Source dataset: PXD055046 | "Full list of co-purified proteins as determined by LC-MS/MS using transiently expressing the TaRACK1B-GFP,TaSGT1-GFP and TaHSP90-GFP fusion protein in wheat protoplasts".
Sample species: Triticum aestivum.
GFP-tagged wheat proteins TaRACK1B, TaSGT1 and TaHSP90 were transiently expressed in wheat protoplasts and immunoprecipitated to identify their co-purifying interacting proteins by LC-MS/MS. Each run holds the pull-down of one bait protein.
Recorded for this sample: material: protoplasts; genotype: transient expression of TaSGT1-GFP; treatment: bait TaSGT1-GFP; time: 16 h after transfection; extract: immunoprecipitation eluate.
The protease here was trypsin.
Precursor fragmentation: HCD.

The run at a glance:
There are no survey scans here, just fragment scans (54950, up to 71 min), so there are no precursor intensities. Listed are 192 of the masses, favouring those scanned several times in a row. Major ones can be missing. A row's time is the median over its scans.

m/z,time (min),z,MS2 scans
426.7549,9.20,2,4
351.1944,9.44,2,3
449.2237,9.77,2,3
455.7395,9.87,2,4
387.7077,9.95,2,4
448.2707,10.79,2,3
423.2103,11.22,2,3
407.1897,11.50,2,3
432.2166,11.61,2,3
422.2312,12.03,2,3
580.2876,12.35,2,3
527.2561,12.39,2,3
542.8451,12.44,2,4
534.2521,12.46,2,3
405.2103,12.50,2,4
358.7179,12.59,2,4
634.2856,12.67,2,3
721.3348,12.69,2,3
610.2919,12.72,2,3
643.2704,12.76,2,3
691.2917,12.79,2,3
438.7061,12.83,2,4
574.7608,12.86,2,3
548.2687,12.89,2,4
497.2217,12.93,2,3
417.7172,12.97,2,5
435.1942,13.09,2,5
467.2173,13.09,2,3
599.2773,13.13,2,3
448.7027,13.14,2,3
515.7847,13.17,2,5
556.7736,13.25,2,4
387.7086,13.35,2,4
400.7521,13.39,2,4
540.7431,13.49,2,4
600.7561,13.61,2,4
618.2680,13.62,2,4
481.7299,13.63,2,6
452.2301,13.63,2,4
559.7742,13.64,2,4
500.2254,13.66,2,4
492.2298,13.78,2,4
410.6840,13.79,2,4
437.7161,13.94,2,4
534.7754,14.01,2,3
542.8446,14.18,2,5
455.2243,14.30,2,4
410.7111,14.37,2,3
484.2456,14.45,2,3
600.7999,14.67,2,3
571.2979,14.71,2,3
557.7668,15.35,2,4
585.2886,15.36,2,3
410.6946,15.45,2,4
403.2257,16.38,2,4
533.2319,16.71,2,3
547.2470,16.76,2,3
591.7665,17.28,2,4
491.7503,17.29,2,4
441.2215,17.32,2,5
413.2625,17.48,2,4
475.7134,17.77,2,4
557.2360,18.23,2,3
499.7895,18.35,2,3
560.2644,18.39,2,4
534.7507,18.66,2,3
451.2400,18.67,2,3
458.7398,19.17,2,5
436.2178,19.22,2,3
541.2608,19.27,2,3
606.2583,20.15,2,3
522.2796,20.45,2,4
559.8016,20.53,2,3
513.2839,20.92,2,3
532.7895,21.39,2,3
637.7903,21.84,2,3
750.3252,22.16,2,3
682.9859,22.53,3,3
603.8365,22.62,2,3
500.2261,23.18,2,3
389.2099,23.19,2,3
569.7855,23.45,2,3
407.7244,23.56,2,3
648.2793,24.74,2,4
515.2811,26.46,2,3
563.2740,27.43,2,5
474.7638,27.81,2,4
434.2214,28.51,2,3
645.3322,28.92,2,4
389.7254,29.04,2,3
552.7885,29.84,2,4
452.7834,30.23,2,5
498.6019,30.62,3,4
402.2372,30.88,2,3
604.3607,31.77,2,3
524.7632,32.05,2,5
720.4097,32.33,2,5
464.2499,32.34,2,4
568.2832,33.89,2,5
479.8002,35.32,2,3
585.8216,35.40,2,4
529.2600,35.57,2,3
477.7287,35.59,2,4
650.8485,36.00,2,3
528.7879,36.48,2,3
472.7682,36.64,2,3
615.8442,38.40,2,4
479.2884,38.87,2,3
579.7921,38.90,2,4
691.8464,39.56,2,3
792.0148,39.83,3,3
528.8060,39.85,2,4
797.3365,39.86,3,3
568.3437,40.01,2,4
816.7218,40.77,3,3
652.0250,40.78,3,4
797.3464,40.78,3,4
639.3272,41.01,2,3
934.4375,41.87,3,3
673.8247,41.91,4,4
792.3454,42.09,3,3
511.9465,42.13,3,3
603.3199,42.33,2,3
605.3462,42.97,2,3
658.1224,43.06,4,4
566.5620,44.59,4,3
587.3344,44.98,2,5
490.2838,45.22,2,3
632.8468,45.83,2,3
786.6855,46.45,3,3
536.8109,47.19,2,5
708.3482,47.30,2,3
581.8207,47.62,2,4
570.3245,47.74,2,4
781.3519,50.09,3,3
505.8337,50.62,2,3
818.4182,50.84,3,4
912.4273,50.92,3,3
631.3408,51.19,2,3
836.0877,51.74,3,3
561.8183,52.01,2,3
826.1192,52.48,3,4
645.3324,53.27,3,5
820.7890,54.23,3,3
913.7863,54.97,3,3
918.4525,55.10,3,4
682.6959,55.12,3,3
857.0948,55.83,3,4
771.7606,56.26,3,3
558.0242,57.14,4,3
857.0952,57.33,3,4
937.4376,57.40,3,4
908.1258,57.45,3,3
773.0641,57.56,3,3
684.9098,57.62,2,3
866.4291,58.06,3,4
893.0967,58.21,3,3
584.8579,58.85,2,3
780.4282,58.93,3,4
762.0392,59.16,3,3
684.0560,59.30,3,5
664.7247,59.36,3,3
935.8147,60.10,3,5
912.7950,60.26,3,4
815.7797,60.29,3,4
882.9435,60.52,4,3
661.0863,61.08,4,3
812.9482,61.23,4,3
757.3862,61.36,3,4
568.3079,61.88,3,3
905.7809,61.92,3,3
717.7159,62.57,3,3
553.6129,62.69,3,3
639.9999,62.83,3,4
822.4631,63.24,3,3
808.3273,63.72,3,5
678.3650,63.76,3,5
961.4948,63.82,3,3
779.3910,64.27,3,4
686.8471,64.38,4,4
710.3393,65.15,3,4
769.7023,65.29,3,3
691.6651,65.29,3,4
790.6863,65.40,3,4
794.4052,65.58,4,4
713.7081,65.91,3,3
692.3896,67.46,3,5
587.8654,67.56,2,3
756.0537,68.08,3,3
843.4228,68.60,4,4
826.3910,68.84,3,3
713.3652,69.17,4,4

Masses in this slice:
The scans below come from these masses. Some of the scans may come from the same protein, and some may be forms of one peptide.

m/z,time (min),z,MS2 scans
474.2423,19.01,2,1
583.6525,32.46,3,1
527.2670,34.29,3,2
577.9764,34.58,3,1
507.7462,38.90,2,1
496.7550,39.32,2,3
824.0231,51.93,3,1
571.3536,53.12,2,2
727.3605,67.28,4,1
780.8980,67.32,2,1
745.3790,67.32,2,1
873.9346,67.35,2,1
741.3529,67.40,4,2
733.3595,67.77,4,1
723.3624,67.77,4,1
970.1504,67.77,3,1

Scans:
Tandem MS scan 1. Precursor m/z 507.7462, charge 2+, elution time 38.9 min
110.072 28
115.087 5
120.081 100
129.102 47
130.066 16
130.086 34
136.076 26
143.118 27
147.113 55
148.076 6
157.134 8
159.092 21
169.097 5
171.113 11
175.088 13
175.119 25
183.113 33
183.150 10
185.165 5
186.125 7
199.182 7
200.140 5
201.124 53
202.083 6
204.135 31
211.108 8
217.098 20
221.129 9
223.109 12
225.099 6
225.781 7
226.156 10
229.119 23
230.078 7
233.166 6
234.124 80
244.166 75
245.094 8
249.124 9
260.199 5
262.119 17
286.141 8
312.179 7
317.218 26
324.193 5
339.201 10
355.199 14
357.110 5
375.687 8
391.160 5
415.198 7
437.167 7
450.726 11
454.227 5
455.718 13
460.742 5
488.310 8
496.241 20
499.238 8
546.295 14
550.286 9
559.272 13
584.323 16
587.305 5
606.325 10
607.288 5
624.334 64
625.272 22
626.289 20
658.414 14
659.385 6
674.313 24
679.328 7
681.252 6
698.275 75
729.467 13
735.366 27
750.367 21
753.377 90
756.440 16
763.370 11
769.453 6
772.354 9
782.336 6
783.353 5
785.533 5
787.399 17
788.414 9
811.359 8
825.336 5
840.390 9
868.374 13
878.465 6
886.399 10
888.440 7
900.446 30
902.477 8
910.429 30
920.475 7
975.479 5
Labelled peaks:
ion	m/z
y1 +K	147.113
y2 +G	204.135
y3 +L	317.218
y4 +D[Cation:Na]	454.227
y6 +GL	624.334
y7 +E	753.377
y8 +F	900.446
y8^2	450.726
b2 +NF	262.119
b3 +E	391.160
b6 +GLD[Cation:Na]	698.275
b7 +L	811.359
y1-18	129.102
y1-17	130.086
y2-18	186.125
y5-17	550.286
y6-18	606.325
y7-18	735.366
b2-17	245.094
b6-17	681.252
a2	234.124
p-17^2	499.238
int GL-28	143.118
int GL	171.113
int EGLD[Cation:Na]	437.167
imm. F	120.081
Possible peptides:
1. NFEGLDLGK + a sodium ion in place of a proton (+21.982 Da) (site open), 0.45
2. NFEGLDIGK with a sodium ion in place of a proton (+21.982 Da) (unlocalised), 0.45
These differ only by I and L, which have the same mass.
Protein: (S)-2-hydroxy-acid oxidase (LOC123044949, A0A3B6C505)

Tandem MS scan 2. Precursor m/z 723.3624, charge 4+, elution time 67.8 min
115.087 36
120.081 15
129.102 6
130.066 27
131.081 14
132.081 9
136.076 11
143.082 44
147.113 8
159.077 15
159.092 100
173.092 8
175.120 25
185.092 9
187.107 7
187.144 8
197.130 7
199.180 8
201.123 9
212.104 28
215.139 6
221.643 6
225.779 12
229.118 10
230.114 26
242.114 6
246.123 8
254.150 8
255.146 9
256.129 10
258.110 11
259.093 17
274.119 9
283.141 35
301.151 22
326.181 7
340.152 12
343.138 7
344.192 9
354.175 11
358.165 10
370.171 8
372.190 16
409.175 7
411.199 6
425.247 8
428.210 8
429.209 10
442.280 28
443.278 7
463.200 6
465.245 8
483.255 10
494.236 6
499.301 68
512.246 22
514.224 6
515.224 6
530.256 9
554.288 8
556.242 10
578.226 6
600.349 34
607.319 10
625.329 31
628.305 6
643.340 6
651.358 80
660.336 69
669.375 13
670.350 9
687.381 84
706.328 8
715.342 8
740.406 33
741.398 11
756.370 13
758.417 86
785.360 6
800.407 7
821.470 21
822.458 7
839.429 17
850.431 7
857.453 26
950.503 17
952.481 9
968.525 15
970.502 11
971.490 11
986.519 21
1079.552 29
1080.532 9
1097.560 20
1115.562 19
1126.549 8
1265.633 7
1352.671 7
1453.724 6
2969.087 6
Labelled peaks: none made
Possible peptides: not identified

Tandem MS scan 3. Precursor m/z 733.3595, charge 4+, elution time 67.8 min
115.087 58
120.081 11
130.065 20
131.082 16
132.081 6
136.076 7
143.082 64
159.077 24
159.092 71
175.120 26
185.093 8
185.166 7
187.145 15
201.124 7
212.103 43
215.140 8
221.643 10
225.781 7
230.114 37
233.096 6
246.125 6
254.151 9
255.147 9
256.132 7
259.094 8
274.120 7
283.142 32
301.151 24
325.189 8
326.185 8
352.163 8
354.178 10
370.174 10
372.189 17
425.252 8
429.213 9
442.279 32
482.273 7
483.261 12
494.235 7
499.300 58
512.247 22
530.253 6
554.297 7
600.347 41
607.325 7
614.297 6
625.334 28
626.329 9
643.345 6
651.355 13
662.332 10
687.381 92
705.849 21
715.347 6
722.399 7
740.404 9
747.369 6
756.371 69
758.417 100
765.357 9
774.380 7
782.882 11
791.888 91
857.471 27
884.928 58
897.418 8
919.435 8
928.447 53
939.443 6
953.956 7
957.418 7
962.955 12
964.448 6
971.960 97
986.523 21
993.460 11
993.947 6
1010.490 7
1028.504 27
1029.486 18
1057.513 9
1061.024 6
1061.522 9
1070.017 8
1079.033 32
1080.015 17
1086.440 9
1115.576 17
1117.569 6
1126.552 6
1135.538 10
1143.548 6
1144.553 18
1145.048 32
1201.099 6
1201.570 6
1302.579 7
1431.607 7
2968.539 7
Labelled peaks:
ion	m/z
y1 +R	175.120
y4 +PGI	442.279
y4^2	221.643
y5 +G	499.300
y6 +T	600.347
y7 +S	687.381
y8 +A	758.417
y10 +EV	986.523
y13^2 +SVE[Cation:Na]	662.332
y14^2 +S	705.849
y15^2 +T	756.371
y16^2 +A	791.888
y17^2 +W	884.928
y18^2 +S	928.447
y19^2 +S	971.960
y20^2 +L	1028.504
y21^2 +T	1079.033
y22^2 +M	1144.553
y23^2 +I	1201.099
b2 +AA	143.082
b3 +S	230.114
b4 +A	301.151
b5 +A	372.189
b6 +G	429.213
b7 +T	530.253
b8 +I	643.345
b9 +M	774.380
y4-17	425.252
y5-17	482.273
y8-18	740.404
y15-18^2	747.369
y16-18^2	782.882
y18-18^2	919.435
y19-18^2	962.955
y21-18^2	1070.017
y22-18^2	1135.538
b3-18	212.103
b4-18	283.142
b5-18	354.178
b7-18	512.247
b8-18	625.334
a2	115.087
int AS-28	131.082
int AS	159.077
int TI-28	187.145
int LS	201.124
int TI	215.140
int MT	233.096
int SW-28	246.125
int TGP	256.132
int SW	274.120
int GPGI	325.189
imm. W	159.092
y22^2+i	1145.048
Possible peptides:
1. AASAAGTIMTLSSWATSSVEEVASTGPGIR + a sodium ion in place of a proton (+21.982 Da) (site open), 0.90
Protein: (S)-2-hydroxy-acid oxidase (LOC123044949, A0A3B6C505)

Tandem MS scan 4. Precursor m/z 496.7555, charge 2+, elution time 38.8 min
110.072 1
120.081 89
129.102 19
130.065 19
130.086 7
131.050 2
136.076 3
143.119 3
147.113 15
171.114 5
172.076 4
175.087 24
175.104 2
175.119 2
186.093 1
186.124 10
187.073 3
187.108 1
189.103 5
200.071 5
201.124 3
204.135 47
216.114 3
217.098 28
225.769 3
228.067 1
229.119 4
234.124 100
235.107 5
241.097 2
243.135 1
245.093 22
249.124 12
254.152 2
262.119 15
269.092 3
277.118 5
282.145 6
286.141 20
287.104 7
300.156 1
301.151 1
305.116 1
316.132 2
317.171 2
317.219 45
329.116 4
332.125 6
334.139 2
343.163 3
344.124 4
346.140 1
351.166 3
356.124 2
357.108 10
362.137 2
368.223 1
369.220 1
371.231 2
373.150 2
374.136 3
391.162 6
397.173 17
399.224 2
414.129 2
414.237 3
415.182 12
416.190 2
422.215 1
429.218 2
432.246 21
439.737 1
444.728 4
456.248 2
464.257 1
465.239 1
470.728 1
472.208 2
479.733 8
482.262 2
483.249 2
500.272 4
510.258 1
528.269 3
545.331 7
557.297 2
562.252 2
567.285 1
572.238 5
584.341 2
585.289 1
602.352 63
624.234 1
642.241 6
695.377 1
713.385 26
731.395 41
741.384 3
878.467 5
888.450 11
Labelled peaks:
ion	m/z
y1 +K	147.113
y2 +G	204.135
y3 +L	317.219
y4 +D	432.246
y5 +L	545.331
y6 +G	602.352
y7 +E	731.395
y8 +F	878.467
y8^2	439.737
b2 +NF	262.119
b3 +E	391.162
y1-18	129.102
y1-17	130.086
y2-18	186.124
y2-17	187.108
y4-18	414.237
y6-18	584.341
y7-18	713.385
b2-17	245.093
b3-18	373.150
b3-17	374.136
a2	234.124
int GL-28	143.119
int GL	171.114
int EG	187.073
int LD-28	201.124
int LD	229.119
int FE-28	249.124
int FE	277.118
int EGL-18	282.145
int GLD	286.141
int EGL	300.156
int FEG-18	316.132
int FEG	334.139
int GLDL	399.224
int EGLD	415.182
imm. F	120.081
Possible peptides:
1. NFEGLDLGK, 0.65
2. NFEGLDIGK, 0.30
These differ only by I and L, which have the same mass.
Protein: (S)-2-hydroxy-acid oxidase (LOC123044949, A0A3B6C505)

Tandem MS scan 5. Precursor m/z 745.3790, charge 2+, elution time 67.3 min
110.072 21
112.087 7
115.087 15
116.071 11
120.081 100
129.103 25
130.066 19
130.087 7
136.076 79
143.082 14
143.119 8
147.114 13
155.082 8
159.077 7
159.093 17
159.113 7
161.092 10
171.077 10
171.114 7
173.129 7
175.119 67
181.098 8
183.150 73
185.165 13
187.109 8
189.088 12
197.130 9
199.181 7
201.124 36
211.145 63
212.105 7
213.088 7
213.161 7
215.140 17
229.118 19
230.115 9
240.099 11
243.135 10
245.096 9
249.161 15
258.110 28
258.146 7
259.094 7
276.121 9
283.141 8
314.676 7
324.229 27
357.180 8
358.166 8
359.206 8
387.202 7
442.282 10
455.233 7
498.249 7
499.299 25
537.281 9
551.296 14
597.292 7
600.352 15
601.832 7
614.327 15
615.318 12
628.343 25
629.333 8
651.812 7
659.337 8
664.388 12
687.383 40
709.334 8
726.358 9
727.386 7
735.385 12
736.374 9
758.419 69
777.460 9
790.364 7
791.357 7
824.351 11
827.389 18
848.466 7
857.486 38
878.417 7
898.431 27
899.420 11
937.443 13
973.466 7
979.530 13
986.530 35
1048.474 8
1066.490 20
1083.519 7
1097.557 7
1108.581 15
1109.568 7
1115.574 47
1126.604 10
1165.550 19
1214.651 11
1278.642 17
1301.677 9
Relative to scan 3, this peptide measures about 1440.67 Da lighter. Shared peaks include scan 3's y1, y4, y5, y6, y7, y8 and y10.
Labelled peaks:
ion	m/z
y1 +R	175.119
y4 +PGI	442.282
y5 +G	499.299
y6 +T	600.352
y7 +S	687.383
y8 +A	758.419
y9 +V	857.486
y10 +E	986.530
y11 +E	1115.574
y12 +V	1214.651
y13 +S	1301.677
b2 +TS	189.088
b3 +S	276.121
b11	1048.474
y11-18	1097.557
b2-18	171.077
b3-18	258.110
b4-18	357.180
b10-18	973.466
a2	161.092
p-18^2	736.374
int GPG	212.105
int VAS	258.146
imm. R-17	112.087
Possible peptides:
1. TSSVEEVASTGPGIR, 0.99
Protein: (S)-2-hydroxy-acid oxidase (LOC123044949, A0A3B6C505)

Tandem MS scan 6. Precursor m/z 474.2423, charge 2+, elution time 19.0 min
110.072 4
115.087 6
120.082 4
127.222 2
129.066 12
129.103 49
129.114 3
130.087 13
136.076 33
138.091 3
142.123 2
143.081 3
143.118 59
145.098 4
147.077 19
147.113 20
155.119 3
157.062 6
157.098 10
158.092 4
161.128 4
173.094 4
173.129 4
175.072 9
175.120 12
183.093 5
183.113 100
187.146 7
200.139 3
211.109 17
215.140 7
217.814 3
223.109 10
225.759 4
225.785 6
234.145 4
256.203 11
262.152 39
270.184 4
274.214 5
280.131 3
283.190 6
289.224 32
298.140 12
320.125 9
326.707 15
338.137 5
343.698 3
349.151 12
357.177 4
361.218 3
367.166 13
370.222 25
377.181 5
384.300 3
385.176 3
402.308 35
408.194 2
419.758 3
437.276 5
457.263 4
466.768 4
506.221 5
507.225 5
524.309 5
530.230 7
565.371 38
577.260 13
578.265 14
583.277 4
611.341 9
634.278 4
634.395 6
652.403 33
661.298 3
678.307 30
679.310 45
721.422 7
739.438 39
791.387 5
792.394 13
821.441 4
Labelled peaks:
ion	m/z
y1 +R	175.120
y2 +S	262.152
y3 +D	377.181
y4 +E	506.221
y5 +A	577.260
y6 +T	678.307
y7 +I	791.387
b2 +GV	157.098
b3 +I	270.184
y1-17	158.092
y5-18^2	280.131
a2	129.103
imm. R	129.114
Possible peptides:
1. GVITAEDSR, 0.99
Protein: (S)-2-hydroxy-acid oxidase (LOC123044949, A0A3B6C505)

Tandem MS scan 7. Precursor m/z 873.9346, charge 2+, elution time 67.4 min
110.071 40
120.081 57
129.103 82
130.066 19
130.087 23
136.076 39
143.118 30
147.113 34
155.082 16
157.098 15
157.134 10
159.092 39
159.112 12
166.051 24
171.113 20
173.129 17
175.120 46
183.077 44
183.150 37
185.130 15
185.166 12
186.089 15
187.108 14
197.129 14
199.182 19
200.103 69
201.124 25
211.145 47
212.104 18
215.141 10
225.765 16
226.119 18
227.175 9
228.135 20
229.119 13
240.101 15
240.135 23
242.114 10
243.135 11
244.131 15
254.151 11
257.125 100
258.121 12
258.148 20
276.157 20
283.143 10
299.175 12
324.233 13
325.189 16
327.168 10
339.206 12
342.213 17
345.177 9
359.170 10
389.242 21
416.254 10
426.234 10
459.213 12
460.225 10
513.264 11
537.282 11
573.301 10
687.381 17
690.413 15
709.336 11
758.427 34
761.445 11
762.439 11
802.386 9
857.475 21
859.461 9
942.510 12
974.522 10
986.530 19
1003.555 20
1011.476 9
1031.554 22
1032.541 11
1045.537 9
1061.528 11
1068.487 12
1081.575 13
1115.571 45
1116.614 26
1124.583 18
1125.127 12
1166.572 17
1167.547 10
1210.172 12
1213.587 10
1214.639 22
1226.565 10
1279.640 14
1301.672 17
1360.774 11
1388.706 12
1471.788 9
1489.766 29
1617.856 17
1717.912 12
Relative to scan 5, this peptide measures about 257.11 Da heavier. Recurring here: that scan's y1, y7, y10, y11, y12 and y13.
Labelled peaks:
ion	m/z
y1 +R	175.120
y7	687.381
y10 +EVA	986.530
y11 +E	1115.571
y12 +V	1214.639
y13 +S	1301.672
y14 +S	1388.706
y15 +T	1489.766
b2 +WA	258.121
b3 +T	359.170
imm. W	159.092
Possible peptides:
1. WATSSVEEVASTGPGIR, 0.99
Protein: (S)-2-hydroxy-acid oxidase (LOC123044949, A0A3B6C505)

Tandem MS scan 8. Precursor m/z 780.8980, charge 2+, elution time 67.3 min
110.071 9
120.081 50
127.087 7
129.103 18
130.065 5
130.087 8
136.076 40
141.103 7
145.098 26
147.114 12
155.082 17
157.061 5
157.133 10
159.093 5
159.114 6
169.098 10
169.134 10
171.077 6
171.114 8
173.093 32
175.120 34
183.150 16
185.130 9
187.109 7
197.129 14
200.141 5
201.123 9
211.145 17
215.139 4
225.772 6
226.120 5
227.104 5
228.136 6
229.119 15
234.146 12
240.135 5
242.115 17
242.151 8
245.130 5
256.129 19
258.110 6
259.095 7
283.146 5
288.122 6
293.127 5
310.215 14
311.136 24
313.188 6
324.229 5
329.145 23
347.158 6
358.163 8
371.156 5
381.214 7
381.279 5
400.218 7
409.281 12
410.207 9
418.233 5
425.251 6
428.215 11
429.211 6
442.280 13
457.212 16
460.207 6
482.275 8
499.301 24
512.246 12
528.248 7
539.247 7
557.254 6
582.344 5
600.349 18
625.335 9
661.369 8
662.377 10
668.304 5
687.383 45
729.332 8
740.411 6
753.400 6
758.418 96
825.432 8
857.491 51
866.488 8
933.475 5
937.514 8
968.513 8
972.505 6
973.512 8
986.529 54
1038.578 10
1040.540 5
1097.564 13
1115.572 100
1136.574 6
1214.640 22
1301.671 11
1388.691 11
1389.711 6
Compared with scan 5, the neutral mass is about 71.04 Da heavier. The peaks in common include scan 5's y6, y7, y8, y9, y10, y11, y12 and y13. Shifted by that mass: that scan's b3 to 347.158 (b4 here).
Labelled peaks:
ion	m/z
y1 +R	175.120
y4 +PGI	442.280
y5 +G	499.301
y6 +T	600.349
y7 +S	687.383
y8 +A	758.418
y9 +V	857.491
y10 +E	986.529
y11 +E	1115.572
y12 +V	1214.640
y13 +S	1301.671
b2 +AT	173.093
b4 +SS	347.158
y4-17	425.251
y5-17	482.275
y6-18	582.344
y8-18	740.411
y10-18	968.513
y11-18	1097.564
b2-18	155.082
b3-18	242.115
b4-18	329.145
b5-18	428.215
b6-18	557.254
a2	145.098
int SV-28	159.114
int SV-18	169.098
int VA	171.114
int SV	187.109
int VE-28	201.123
int VE	229.119
int TGP	256.129
int EE	259.095
int VEE	358.163
Possible peptides:
1. ATSSVEEVASTGPGIR, 0.99
Protein: (S)-2-hydroxy-acid oxidase (LOC123044949, A0A3B6C505)

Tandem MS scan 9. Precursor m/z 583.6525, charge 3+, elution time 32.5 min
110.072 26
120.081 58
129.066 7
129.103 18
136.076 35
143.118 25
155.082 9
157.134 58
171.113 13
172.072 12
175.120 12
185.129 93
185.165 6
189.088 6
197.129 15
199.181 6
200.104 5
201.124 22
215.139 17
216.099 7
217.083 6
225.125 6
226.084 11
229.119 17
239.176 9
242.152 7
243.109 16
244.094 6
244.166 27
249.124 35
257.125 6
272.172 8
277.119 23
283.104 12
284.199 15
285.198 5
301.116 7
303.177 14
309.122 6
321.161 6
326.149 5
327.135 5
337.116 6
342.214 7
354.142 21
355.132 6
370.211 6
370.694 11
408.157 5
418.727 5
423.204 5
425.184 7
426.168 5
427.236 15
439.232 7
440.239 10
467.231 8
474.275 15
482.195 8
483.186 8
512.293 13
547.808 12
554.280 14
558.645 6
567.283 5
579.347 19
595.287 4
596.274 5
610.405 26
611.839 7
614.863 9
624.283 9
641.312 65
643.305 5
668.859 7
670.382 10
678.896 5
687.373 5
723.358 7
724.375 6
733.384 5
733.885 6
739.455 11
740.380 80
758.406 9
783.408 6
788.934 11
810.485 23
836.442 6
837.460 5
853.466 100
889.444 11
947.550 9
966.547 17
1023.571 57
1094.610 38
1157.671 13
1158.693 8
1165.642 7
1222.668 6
Labelled peaks:
ion	m/z
y1 +R	175.120
y3 +GA	303.177
y4 +H	440.239
y5 +N	554.280
y6 +S	641.312
y6^2	321.161
y7 +V	740.380
y7^2	370.694
y8 +I	853.466
y8^2	427.236
y9 +I	966.547
y10 +G	1023.571
y10^2	512.293
y11 +A	1094.610
y11^2	547.808
y12 +A	1165.642
y13 +G	1222.668
y13^2	611.839
y14^2 +N	668.859
y15^2 +E	733.384
b2 +LA	185.129
b3 +V	284.199
b9	783.408
y6-17	624.283
y7-17	723.358
y8-17	836.442
y8-17^2	418.727
y15-18^2	724.375
b6-17	567.283
a2	157.134
int GA	129.066
int AV-28	143.118
int AV	171.113
int NG	172.072
int GAA	200.104
int VE-28	201.124
int EN-28	216.099
int EN-18	226.084
int VE	229.119
int AGI	242.152
int NGA	243.109
int EN	244.094
int GAAG	257.125
int ENG-18	283.104
int ENG	301.116
imm. H	110.072
y15^2+i	733.885
Possible peptides:
1. LAVENGAAGIIVSNHGAR, 0.99
Protein: (S)-2-hydroxy-acid oxidase (LOC123044949, A0A3B6C505)
Probably mixed in: FEMAENSIPK (2+), giving y2 244.166, b2 277.119, b3 408.157, y6 687.373, y7 758.406, y8 889.444

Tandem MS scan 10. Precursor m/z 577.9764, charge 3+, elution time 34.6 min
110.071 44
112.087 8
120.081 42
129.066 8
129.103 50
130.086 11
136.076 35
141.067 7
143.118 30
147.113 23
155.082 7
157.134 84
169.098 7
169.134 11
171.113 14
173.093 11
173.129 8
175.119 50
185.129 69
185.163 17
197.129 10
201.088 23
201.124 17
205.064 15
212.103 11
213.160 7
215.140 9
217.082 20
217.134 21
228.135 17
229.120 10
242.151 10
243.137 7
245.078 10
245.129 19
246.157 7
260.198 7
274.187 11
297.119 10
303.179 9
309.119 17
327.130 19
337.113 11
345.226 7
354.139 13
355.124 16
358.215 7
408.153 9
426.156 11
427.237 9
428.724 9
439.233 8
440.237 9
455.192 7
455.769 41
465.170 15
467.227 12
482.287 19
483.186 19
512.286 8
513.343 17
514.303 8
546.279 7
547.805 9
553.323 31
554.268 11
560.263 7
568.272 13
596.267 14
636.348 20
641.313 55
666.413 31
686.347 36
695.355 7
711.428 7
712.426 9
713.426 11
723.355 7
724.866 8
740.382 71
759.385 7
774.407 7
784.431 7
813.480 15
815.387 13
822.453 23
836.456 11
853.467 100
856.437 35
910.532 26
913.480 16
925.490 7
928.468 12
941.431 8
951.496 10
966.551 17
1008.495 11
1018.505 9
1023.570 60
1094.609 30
Relative to scan 9, this peptide measures about 17.03 Da lighter. The peaks in common include that scan's y7, y8, y8^2, y9, y10, y10^2, y11 and y11^2. Moved by the same mass, divided by the ion's charge: scan 9's y15^2 to 724.866.
Labelled peaks:
ion	m/z
y1 +R	175.119
y2 +A	246.157
y3 +G	303.179
y4 +H	440.237
y6 +SN	641.313
y7 +V	740.382
y8 +I	853.467
y8^2	427.237
y9 +I	966.551
y10 +G	1023.570
y10^2	512.286
y11 +A	1094.609
y11^2	547.805
y15^2	724.866
y16^2 +V	774.407
b2 +LA	185.129
y7-17	723.355
a2	157.134
int AGI	242.151
int N[Ammonia-loss]GAA	297.119
int EN[Ammonia-loss]GA	355.124
imm. H	110.071
imm. R-17	112.087
Possible peptides:
1. LAVEN[Ammonia-loss]GAAGIIVSNHGAR, 0.70
Protein: (S)-2-hydroxy-acid oxidase (LOC123044949, A0A3B6C505), if the peptide is right

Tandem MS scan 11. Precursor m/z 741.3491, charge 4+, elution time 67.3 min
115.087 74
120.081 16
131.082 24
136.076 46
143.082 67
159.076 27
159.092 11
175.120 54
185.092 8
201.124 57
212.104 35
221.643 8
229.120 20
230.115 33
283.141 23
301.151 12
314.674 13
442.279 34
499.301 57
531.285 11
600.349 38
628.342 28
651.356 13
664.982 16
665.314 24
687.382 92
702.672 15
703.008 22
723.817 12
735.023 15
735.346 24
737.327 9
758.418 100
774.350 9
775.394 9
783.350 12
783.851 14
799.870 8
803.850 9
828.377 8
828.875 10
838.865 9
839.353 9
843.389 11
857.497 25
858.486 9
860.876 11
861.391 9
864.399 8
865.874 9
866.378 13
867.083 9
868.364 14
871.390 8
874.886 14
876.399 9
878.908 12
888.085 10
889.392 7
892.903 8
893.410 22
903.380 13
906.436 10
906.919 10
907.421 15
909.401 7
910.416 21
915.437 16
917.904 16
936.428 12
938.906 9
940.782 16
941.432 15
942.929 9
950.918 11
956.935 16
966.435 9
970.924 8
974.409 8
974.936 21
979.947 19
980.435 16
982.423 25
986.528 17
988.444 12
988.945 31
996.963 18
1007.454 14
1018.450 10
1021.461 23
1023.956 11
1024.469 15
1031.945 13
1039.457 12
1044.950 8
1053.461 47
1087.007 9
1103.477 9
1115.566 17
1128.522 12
Compared with scan 3, the neutral mass is about 31.96 Da heavier. The peaks in common include that scan's y1, y4, y4^2, y5, y6, y7, y8 and y10.
Labelled peaks:
ion	m/z
y1 +R	175.120
y4 +PGI	442.279
y4^2	221.643
y5 +G	499.301
y6 +T	600.349
y7 +S	687.382
y8 +A	758.418
y9 +V	857.497
y10 +E	986.528
y16^2	799.870
y17^2 +W	892.903
y18^2 +S	936.428
y19^2 +S	979.947
y21^2 +TL	1087.007
b2 +AA	143.082
b3 +S	230.115
b4 +A	301.151
b3-18	212.104
b4-18	283.141
a2	115.087
imm. W	159.092
Possible peptides:
1. AASAAGTIM[Oxidation]TLSSWATSSVEEVASTGPGIR with a calcium ion in place of two protons (+37.947 Da); the site is not settled, 0.90
Protein: (S)-2-hydroxy-acid oxidase (LOC123044949, A0A3B6C505)

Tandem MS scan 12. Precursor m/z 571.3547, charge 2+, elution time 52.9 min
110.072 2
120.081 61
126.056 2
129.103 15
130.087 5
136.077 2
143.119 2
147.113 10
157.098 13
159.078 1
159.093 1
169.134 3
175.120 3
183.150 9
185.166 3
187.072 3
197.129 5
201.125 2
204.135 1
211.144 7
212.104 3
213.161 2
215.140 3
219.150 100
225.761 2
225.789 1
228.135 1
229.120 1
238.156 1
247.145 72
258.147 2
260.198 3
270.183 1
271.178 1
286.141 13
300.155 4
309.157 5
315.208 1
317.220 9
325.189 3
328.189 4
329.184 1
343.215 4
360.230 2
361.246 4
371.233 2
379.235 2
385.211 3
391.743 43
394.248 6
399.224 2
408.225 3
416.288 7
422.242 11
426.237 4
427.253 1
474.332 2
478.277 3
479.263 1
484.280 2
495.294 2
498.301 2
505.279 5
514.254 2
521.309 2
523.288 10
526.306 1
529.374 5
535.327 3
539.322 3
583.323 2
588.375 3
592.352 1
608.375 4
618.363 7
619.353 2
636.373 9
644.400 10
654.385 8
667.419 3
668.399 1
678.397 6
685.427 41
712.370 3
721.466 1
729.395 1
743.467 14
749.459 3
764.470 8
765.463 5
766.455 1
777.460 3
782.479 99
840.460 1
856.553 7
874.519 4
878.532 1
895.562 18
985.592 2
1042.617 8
Labelled peaks:
ion	m/z
y1 +K	147.113
y2 +L	260.198
y3 +T	361.246
y4 +L	474.332
y5 +N	588.375
y6 +P	685.427
y6^2	343.215
y7 +P	782.479
y7^2	391.743
y8 +L	895.562
b2 +FV	247.145
b3 +L	360.230
y1-18	129.103
y1-17	130.087
y6-18	667.419
y6-17	668.399
y7-18	764.470
y8-17	878.532
a2	219.150
int LP-28	183.150
int VL-28	185.166
int LT-18	197.129
int LP	211.144
int PN	212.104
int VL	213.161
int LT	215.140
int NL	228.135
int PPN	309.157
int PNL	325.189
int NLT	329.184
int LPPN	422.242
int PNLT	426.237
int PPNLT	523.288
int PNLTL	539.322
int PPNLTL	636.373
imm. F	120.081
Possible peptides:
1. FVLPPNLTLK, 0.99
Protein: (S)-2-hydroxy-acid oxidase (LOC123044949, A0A3B6C505)
Probably mixed in: VGEIVDIVGLK (2+), giving b2 157.098, b3 286.141, y3 317.220, b4 399.224, y4 416.288, y5 529.374, y6 644.400, y7 743.467, y8 856.553, y9 985.592, y10 1042.617

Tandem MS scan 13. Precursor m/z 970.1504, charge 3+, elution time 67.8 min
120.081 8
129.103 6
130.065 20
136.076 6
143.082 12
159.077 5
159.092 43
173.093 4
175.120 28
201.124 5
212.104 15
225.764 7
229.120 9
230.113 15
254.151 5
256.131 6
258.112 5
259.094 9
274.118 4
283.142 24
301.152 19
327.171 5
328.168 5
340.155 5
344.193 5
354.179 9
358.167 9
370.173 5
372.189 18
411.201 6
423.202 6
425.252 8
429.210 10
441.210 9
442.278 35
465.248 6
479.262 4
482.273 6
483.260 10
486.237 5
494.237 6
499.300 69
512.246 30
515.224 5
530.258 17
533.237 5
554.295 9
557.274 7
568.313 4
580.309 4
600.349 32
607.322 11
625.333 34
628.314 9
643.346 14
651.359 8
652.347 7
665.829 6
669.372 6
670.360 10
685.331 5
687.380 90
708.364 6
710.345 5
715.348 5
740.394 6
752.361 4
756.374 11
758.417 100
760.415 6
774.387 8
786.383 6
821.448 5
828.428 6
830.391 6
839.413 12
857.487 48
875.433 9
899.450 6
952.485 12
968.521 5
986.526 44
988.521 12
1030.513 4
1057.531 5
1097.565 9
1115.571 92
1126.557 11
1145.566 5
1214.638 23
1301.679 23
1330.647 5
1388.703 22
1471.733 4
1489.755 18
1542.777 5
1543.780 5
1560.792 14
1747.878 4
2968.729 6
Against scan 3, this peptide measures about 21.98 Da lighter. Shared peaks include scan 3's b9, y1, y4, y5, y6, y7, y8 and y10.
Labelled peaks:
ion	m/z
y1 +R	175.120
y4 +PGI	442.278
y5 +G	499.300
y6 +T	600.349
y7 +S	687.380
y7^2	344.193
y8 +A	758.417
y9 +V	857.487
y10 +E	986.526
y11 +E	1115.571
y12 +V	1214.638
y13 +S	1301.679
y14 +S	1388.703
y15 +T	1489.755
y16 +A	1560.792
b2 +AA	143.082
b3 +S	230.113
b4 +A	301.152
b5 +A	372.189
b6 +G	429.210
b7 +T	530.258
b8 +I	643.346
b9 +M	774.387
b10 +T	875.433
b11 +L	988.521
y4-17	425.252
y5-17	482.273
y7-18	669.372
y7-17	670.360
y10-18	968.521
y11-18	1097.565
y15-18	1471.733
y16-18	1542.777
b3-18	212.104
b4-18	283.142
b5-18	354.179
b6-18	411.201
b7-18	512.246
b8-18	625.333
b9-18	756.374
b12-18	1057.531
b14-18	1330.647
int AS	159.077
int AT	173.093
int LS	201.124
int VE	229.120
int TGP	256.131
int EE	259.094
int SW	274.118
imm. W	159.092
y16-18+i	1543.780
Possible peptides:
1. AASAAGTIMTLSSWATSSVEEVASTGPGIR, 0.99
Protein: (S)-2-hydroxy-acid oxidase (LOC123044949, A0A3B6C505)

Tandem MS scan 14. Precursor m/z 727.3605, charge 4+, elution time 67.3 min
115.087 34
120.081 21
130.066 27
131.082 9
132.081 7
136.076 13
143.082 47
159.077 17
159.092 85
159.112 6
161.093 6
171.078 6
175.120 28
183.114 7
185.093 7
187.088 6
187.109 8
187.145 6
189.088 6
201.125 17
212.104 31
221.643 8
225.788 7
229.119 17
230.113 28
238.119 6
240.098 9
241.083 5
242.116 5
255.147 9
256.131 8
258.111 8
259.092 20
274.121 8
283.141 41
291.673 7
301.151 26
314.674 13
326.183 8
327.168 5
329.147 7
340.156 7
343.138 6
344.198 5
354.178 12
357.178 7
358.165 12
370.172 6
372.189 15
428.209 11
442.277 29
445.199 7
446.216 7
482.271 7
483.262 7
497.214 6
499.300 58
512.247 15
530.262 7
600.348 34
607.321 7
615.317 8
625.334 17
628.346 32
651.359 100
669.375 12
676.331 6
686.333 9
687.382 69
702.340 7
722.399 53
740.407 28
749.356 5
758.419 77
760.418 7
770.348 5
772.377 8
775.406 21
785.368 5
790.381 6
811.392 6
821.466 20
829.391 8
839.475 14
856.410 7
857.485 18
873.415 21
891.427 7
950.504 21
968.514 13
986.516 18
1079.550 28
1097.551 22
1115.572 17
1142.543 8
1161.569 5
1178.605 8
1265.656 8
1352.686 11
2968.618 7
Labelled peaks: none made
Possible peptides: none found

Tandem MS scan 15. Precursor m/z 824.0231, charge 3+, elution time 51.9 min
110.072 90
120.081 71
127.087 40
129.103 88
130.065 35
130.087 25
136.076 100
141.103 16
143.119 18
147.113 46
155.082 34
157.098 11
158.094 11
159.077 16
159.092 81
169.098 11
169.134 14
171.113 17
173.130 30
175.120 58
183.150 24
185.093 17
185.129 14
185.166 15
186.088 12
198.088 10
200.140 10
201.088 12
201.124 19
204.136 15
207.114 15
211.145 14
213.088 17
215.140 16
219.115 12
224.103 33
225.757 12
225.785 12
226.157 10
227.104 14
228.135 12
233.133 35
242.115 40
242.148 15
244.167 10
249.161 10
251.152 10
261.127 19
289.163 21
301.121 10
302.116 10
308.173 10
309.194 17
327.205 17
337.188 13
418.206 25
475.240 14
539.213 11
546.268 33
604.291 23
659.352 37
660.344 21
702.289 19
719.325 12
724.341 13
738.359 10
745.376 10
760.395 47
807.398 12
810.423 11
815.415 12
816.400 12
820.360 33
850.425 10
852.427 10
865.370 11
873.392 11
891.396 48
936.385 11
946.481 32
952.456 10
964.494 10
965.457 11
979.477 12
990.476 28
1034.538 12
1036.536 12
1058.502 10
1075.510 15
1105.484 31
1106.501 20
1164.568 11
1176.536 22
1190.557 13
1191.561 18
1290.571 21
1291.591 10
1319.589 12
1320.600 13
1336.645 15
Labelled peaks:
ion	m/z
y1 +R	175.120
y2 +N	289.163
y3 +E	418.206
y4 +Q	546.268
y5 +L	659.352
y6 +T	760.395
y7 +W	946.481
y8 +E	1075.510
y9 +D	1190.557
y10 +E	1319.589
y18^2	1105.484
b2 +M[Oxidation]I	261.127
b4 +YD	539.213
b5 +Y	702.289
b7 +YA	936.385
y1-17	158.094
y8-17	1058.502
a2	233.133
imm. Y	136.076
imm. W	159.092
y9+i	1191.561
y10+i	1320.600
Possible peptides:
1. M[Oxidation]IYDYYASGAEDEWTLQENR, 0.99
Protein: (S)-2-hydroxy-acid oxidase (LOC123044949, A0A3B6C505)

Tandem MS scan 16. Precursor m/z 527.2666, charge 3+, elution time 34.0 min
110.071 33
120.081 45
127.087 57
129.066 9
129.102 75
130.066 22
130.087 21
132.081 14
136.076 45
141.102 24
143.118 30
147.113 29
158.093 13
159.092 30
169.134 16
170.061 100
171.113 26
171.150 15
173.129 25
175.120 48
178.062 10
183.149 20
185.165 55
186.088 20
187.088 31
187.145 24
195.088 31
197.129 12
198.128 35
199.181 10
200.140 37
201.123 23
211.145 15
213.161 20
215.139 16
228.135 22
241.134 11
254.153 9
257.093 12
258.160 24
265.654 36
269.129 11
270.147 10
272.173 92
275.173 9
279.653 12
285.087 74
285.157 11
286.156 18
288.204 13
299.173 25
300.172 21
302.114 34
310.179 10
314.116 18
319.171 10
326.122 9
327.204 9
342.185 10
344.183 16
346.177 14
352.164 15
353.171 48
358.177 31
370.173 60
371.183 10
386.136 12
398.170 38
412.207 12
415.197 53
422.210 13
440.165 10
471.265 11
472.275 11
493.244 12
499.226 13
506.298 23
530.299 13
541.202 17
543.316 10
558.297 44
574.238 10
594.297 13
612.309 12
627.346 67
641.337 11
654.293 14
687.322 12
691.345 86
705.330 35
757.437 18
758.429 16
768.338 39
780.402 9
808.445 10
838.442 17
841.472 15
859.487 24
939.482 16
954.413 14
Labelled peaks:
ion	m/z
y1 +K	147.113
y2 +Q	275.173
y3 +M[Oxidation]	422.210
y4 +A	493.244
y5 +T	594.297
y6 +P	691.345
y6^2	346.177
b2 +LS	201.123
b5 +M[Oxidation]PI	558.297
y1-18	129.102
y1-17	130.087
y6-64	627.346
a2	173.129
a5	530.299
Possible peptides:
1. LSM[Oxidation]PIMISPTAM[Oxidation]QK, 0.75
2. LSMPIM[Oxidation]ISPTAM[Oxidation]QK, 0.15
The site of the modification is ambiguous.
Protein: (S)-2-hydroxy-acid oxidase (LOC123044949, A0A3B6C505)

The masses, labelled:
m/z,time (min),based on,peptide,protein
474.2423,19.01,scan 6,GVITAEDSR,(S)-2-hydroxy-acid oxidase (A0A3B6C505)
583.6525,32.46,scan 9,LAVENGAAGIIVSNHGAR,(S)-2-hydroxy-acid oxidase (A0A3B6C505)
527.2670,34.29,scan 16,LSM[Oxidation]PIMISPTAM[Oxidation]QK (site uncertain),(S)-2-hydroxy-acid oxidase (A0A3B6C505)
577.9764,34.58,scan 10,LAVEN[Ammonia-loss]GAAGIIVSNHGAR (uncertain),"(S)-2-hydroxy-acid oxidase (A0A3B6C505), if the peptide is right"
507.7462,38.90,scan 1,"NFEGLDLGK plus a sodium ion in place of a proton (+21.982 Da), site not determined (I or L uncertain)",(S)-2-hydroxy-acid oxidase (A0A3B6C505)
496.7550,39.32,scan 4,NFEGLDLGK (I or L uncertain),(S)-2-hydroxy-acid oxidase (A0A3B6C505)
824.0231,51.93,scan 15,M[Oxidation]IYDYYASGAEDEWTLQENR,(S)-2-hydroxy-acid oxidase (A0A3B6C505)
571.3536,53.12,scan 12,FVLPPNLTLK,(S)-2-hydroxy-acid oxidase (A0A3B6C505)
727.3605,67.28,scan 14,unlabelled,-
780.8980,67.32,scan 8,ATSSVEEVASTGPGIR,(S)-2-hydroxy-acid oxidase (A0A3B6C505)
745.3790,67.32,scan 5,TSSVEEVASTGPGIR,(S)-2-hydroxy-acid oxidase (A0A3B6C505)
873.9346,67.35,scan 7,WATSSVEEVASTGPGIR,(S)-2-hydroxy-acid oxidase (A0A3B6C505)
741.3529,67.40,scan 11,AASAAGTIM[Oxidation]TLSSWATSSVEEVASTGPGIR + a calcium ion in place of two protons (+37.947 Da) (site open),(S)-2-hydroxy-acid oxidase (A0A3B6C505)
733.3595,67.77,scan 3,"AASAAGTIMTLSSWATSSVEEVASTGPGIR, carrying a sodium ion in place of a proton (+21.982 Da) at an undetermined site",(S)-2-hydroxy-acid oxidase (A0A3B6C505)
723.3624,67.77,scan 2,unlabelled,-
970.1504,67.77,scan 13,AASAAGTIMTLSSWATSSVEEVASTGPGIR,(S)-2-hydroxy-acid oxidase (A0A3B6C505)

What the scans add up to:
- Scans 1, 3, 4, 5, 6, 7, 8, 9, 11, 12, 13, 15 and 16: 10 peptides of (S)-2-hydroxy-acid oxidase (LOC123044949, A0A3B6C505). These scans cover residues 28-47, 77-90, 103-132, 180-198 and 239-265 of its 376 residues. Scan 10 may belong here too.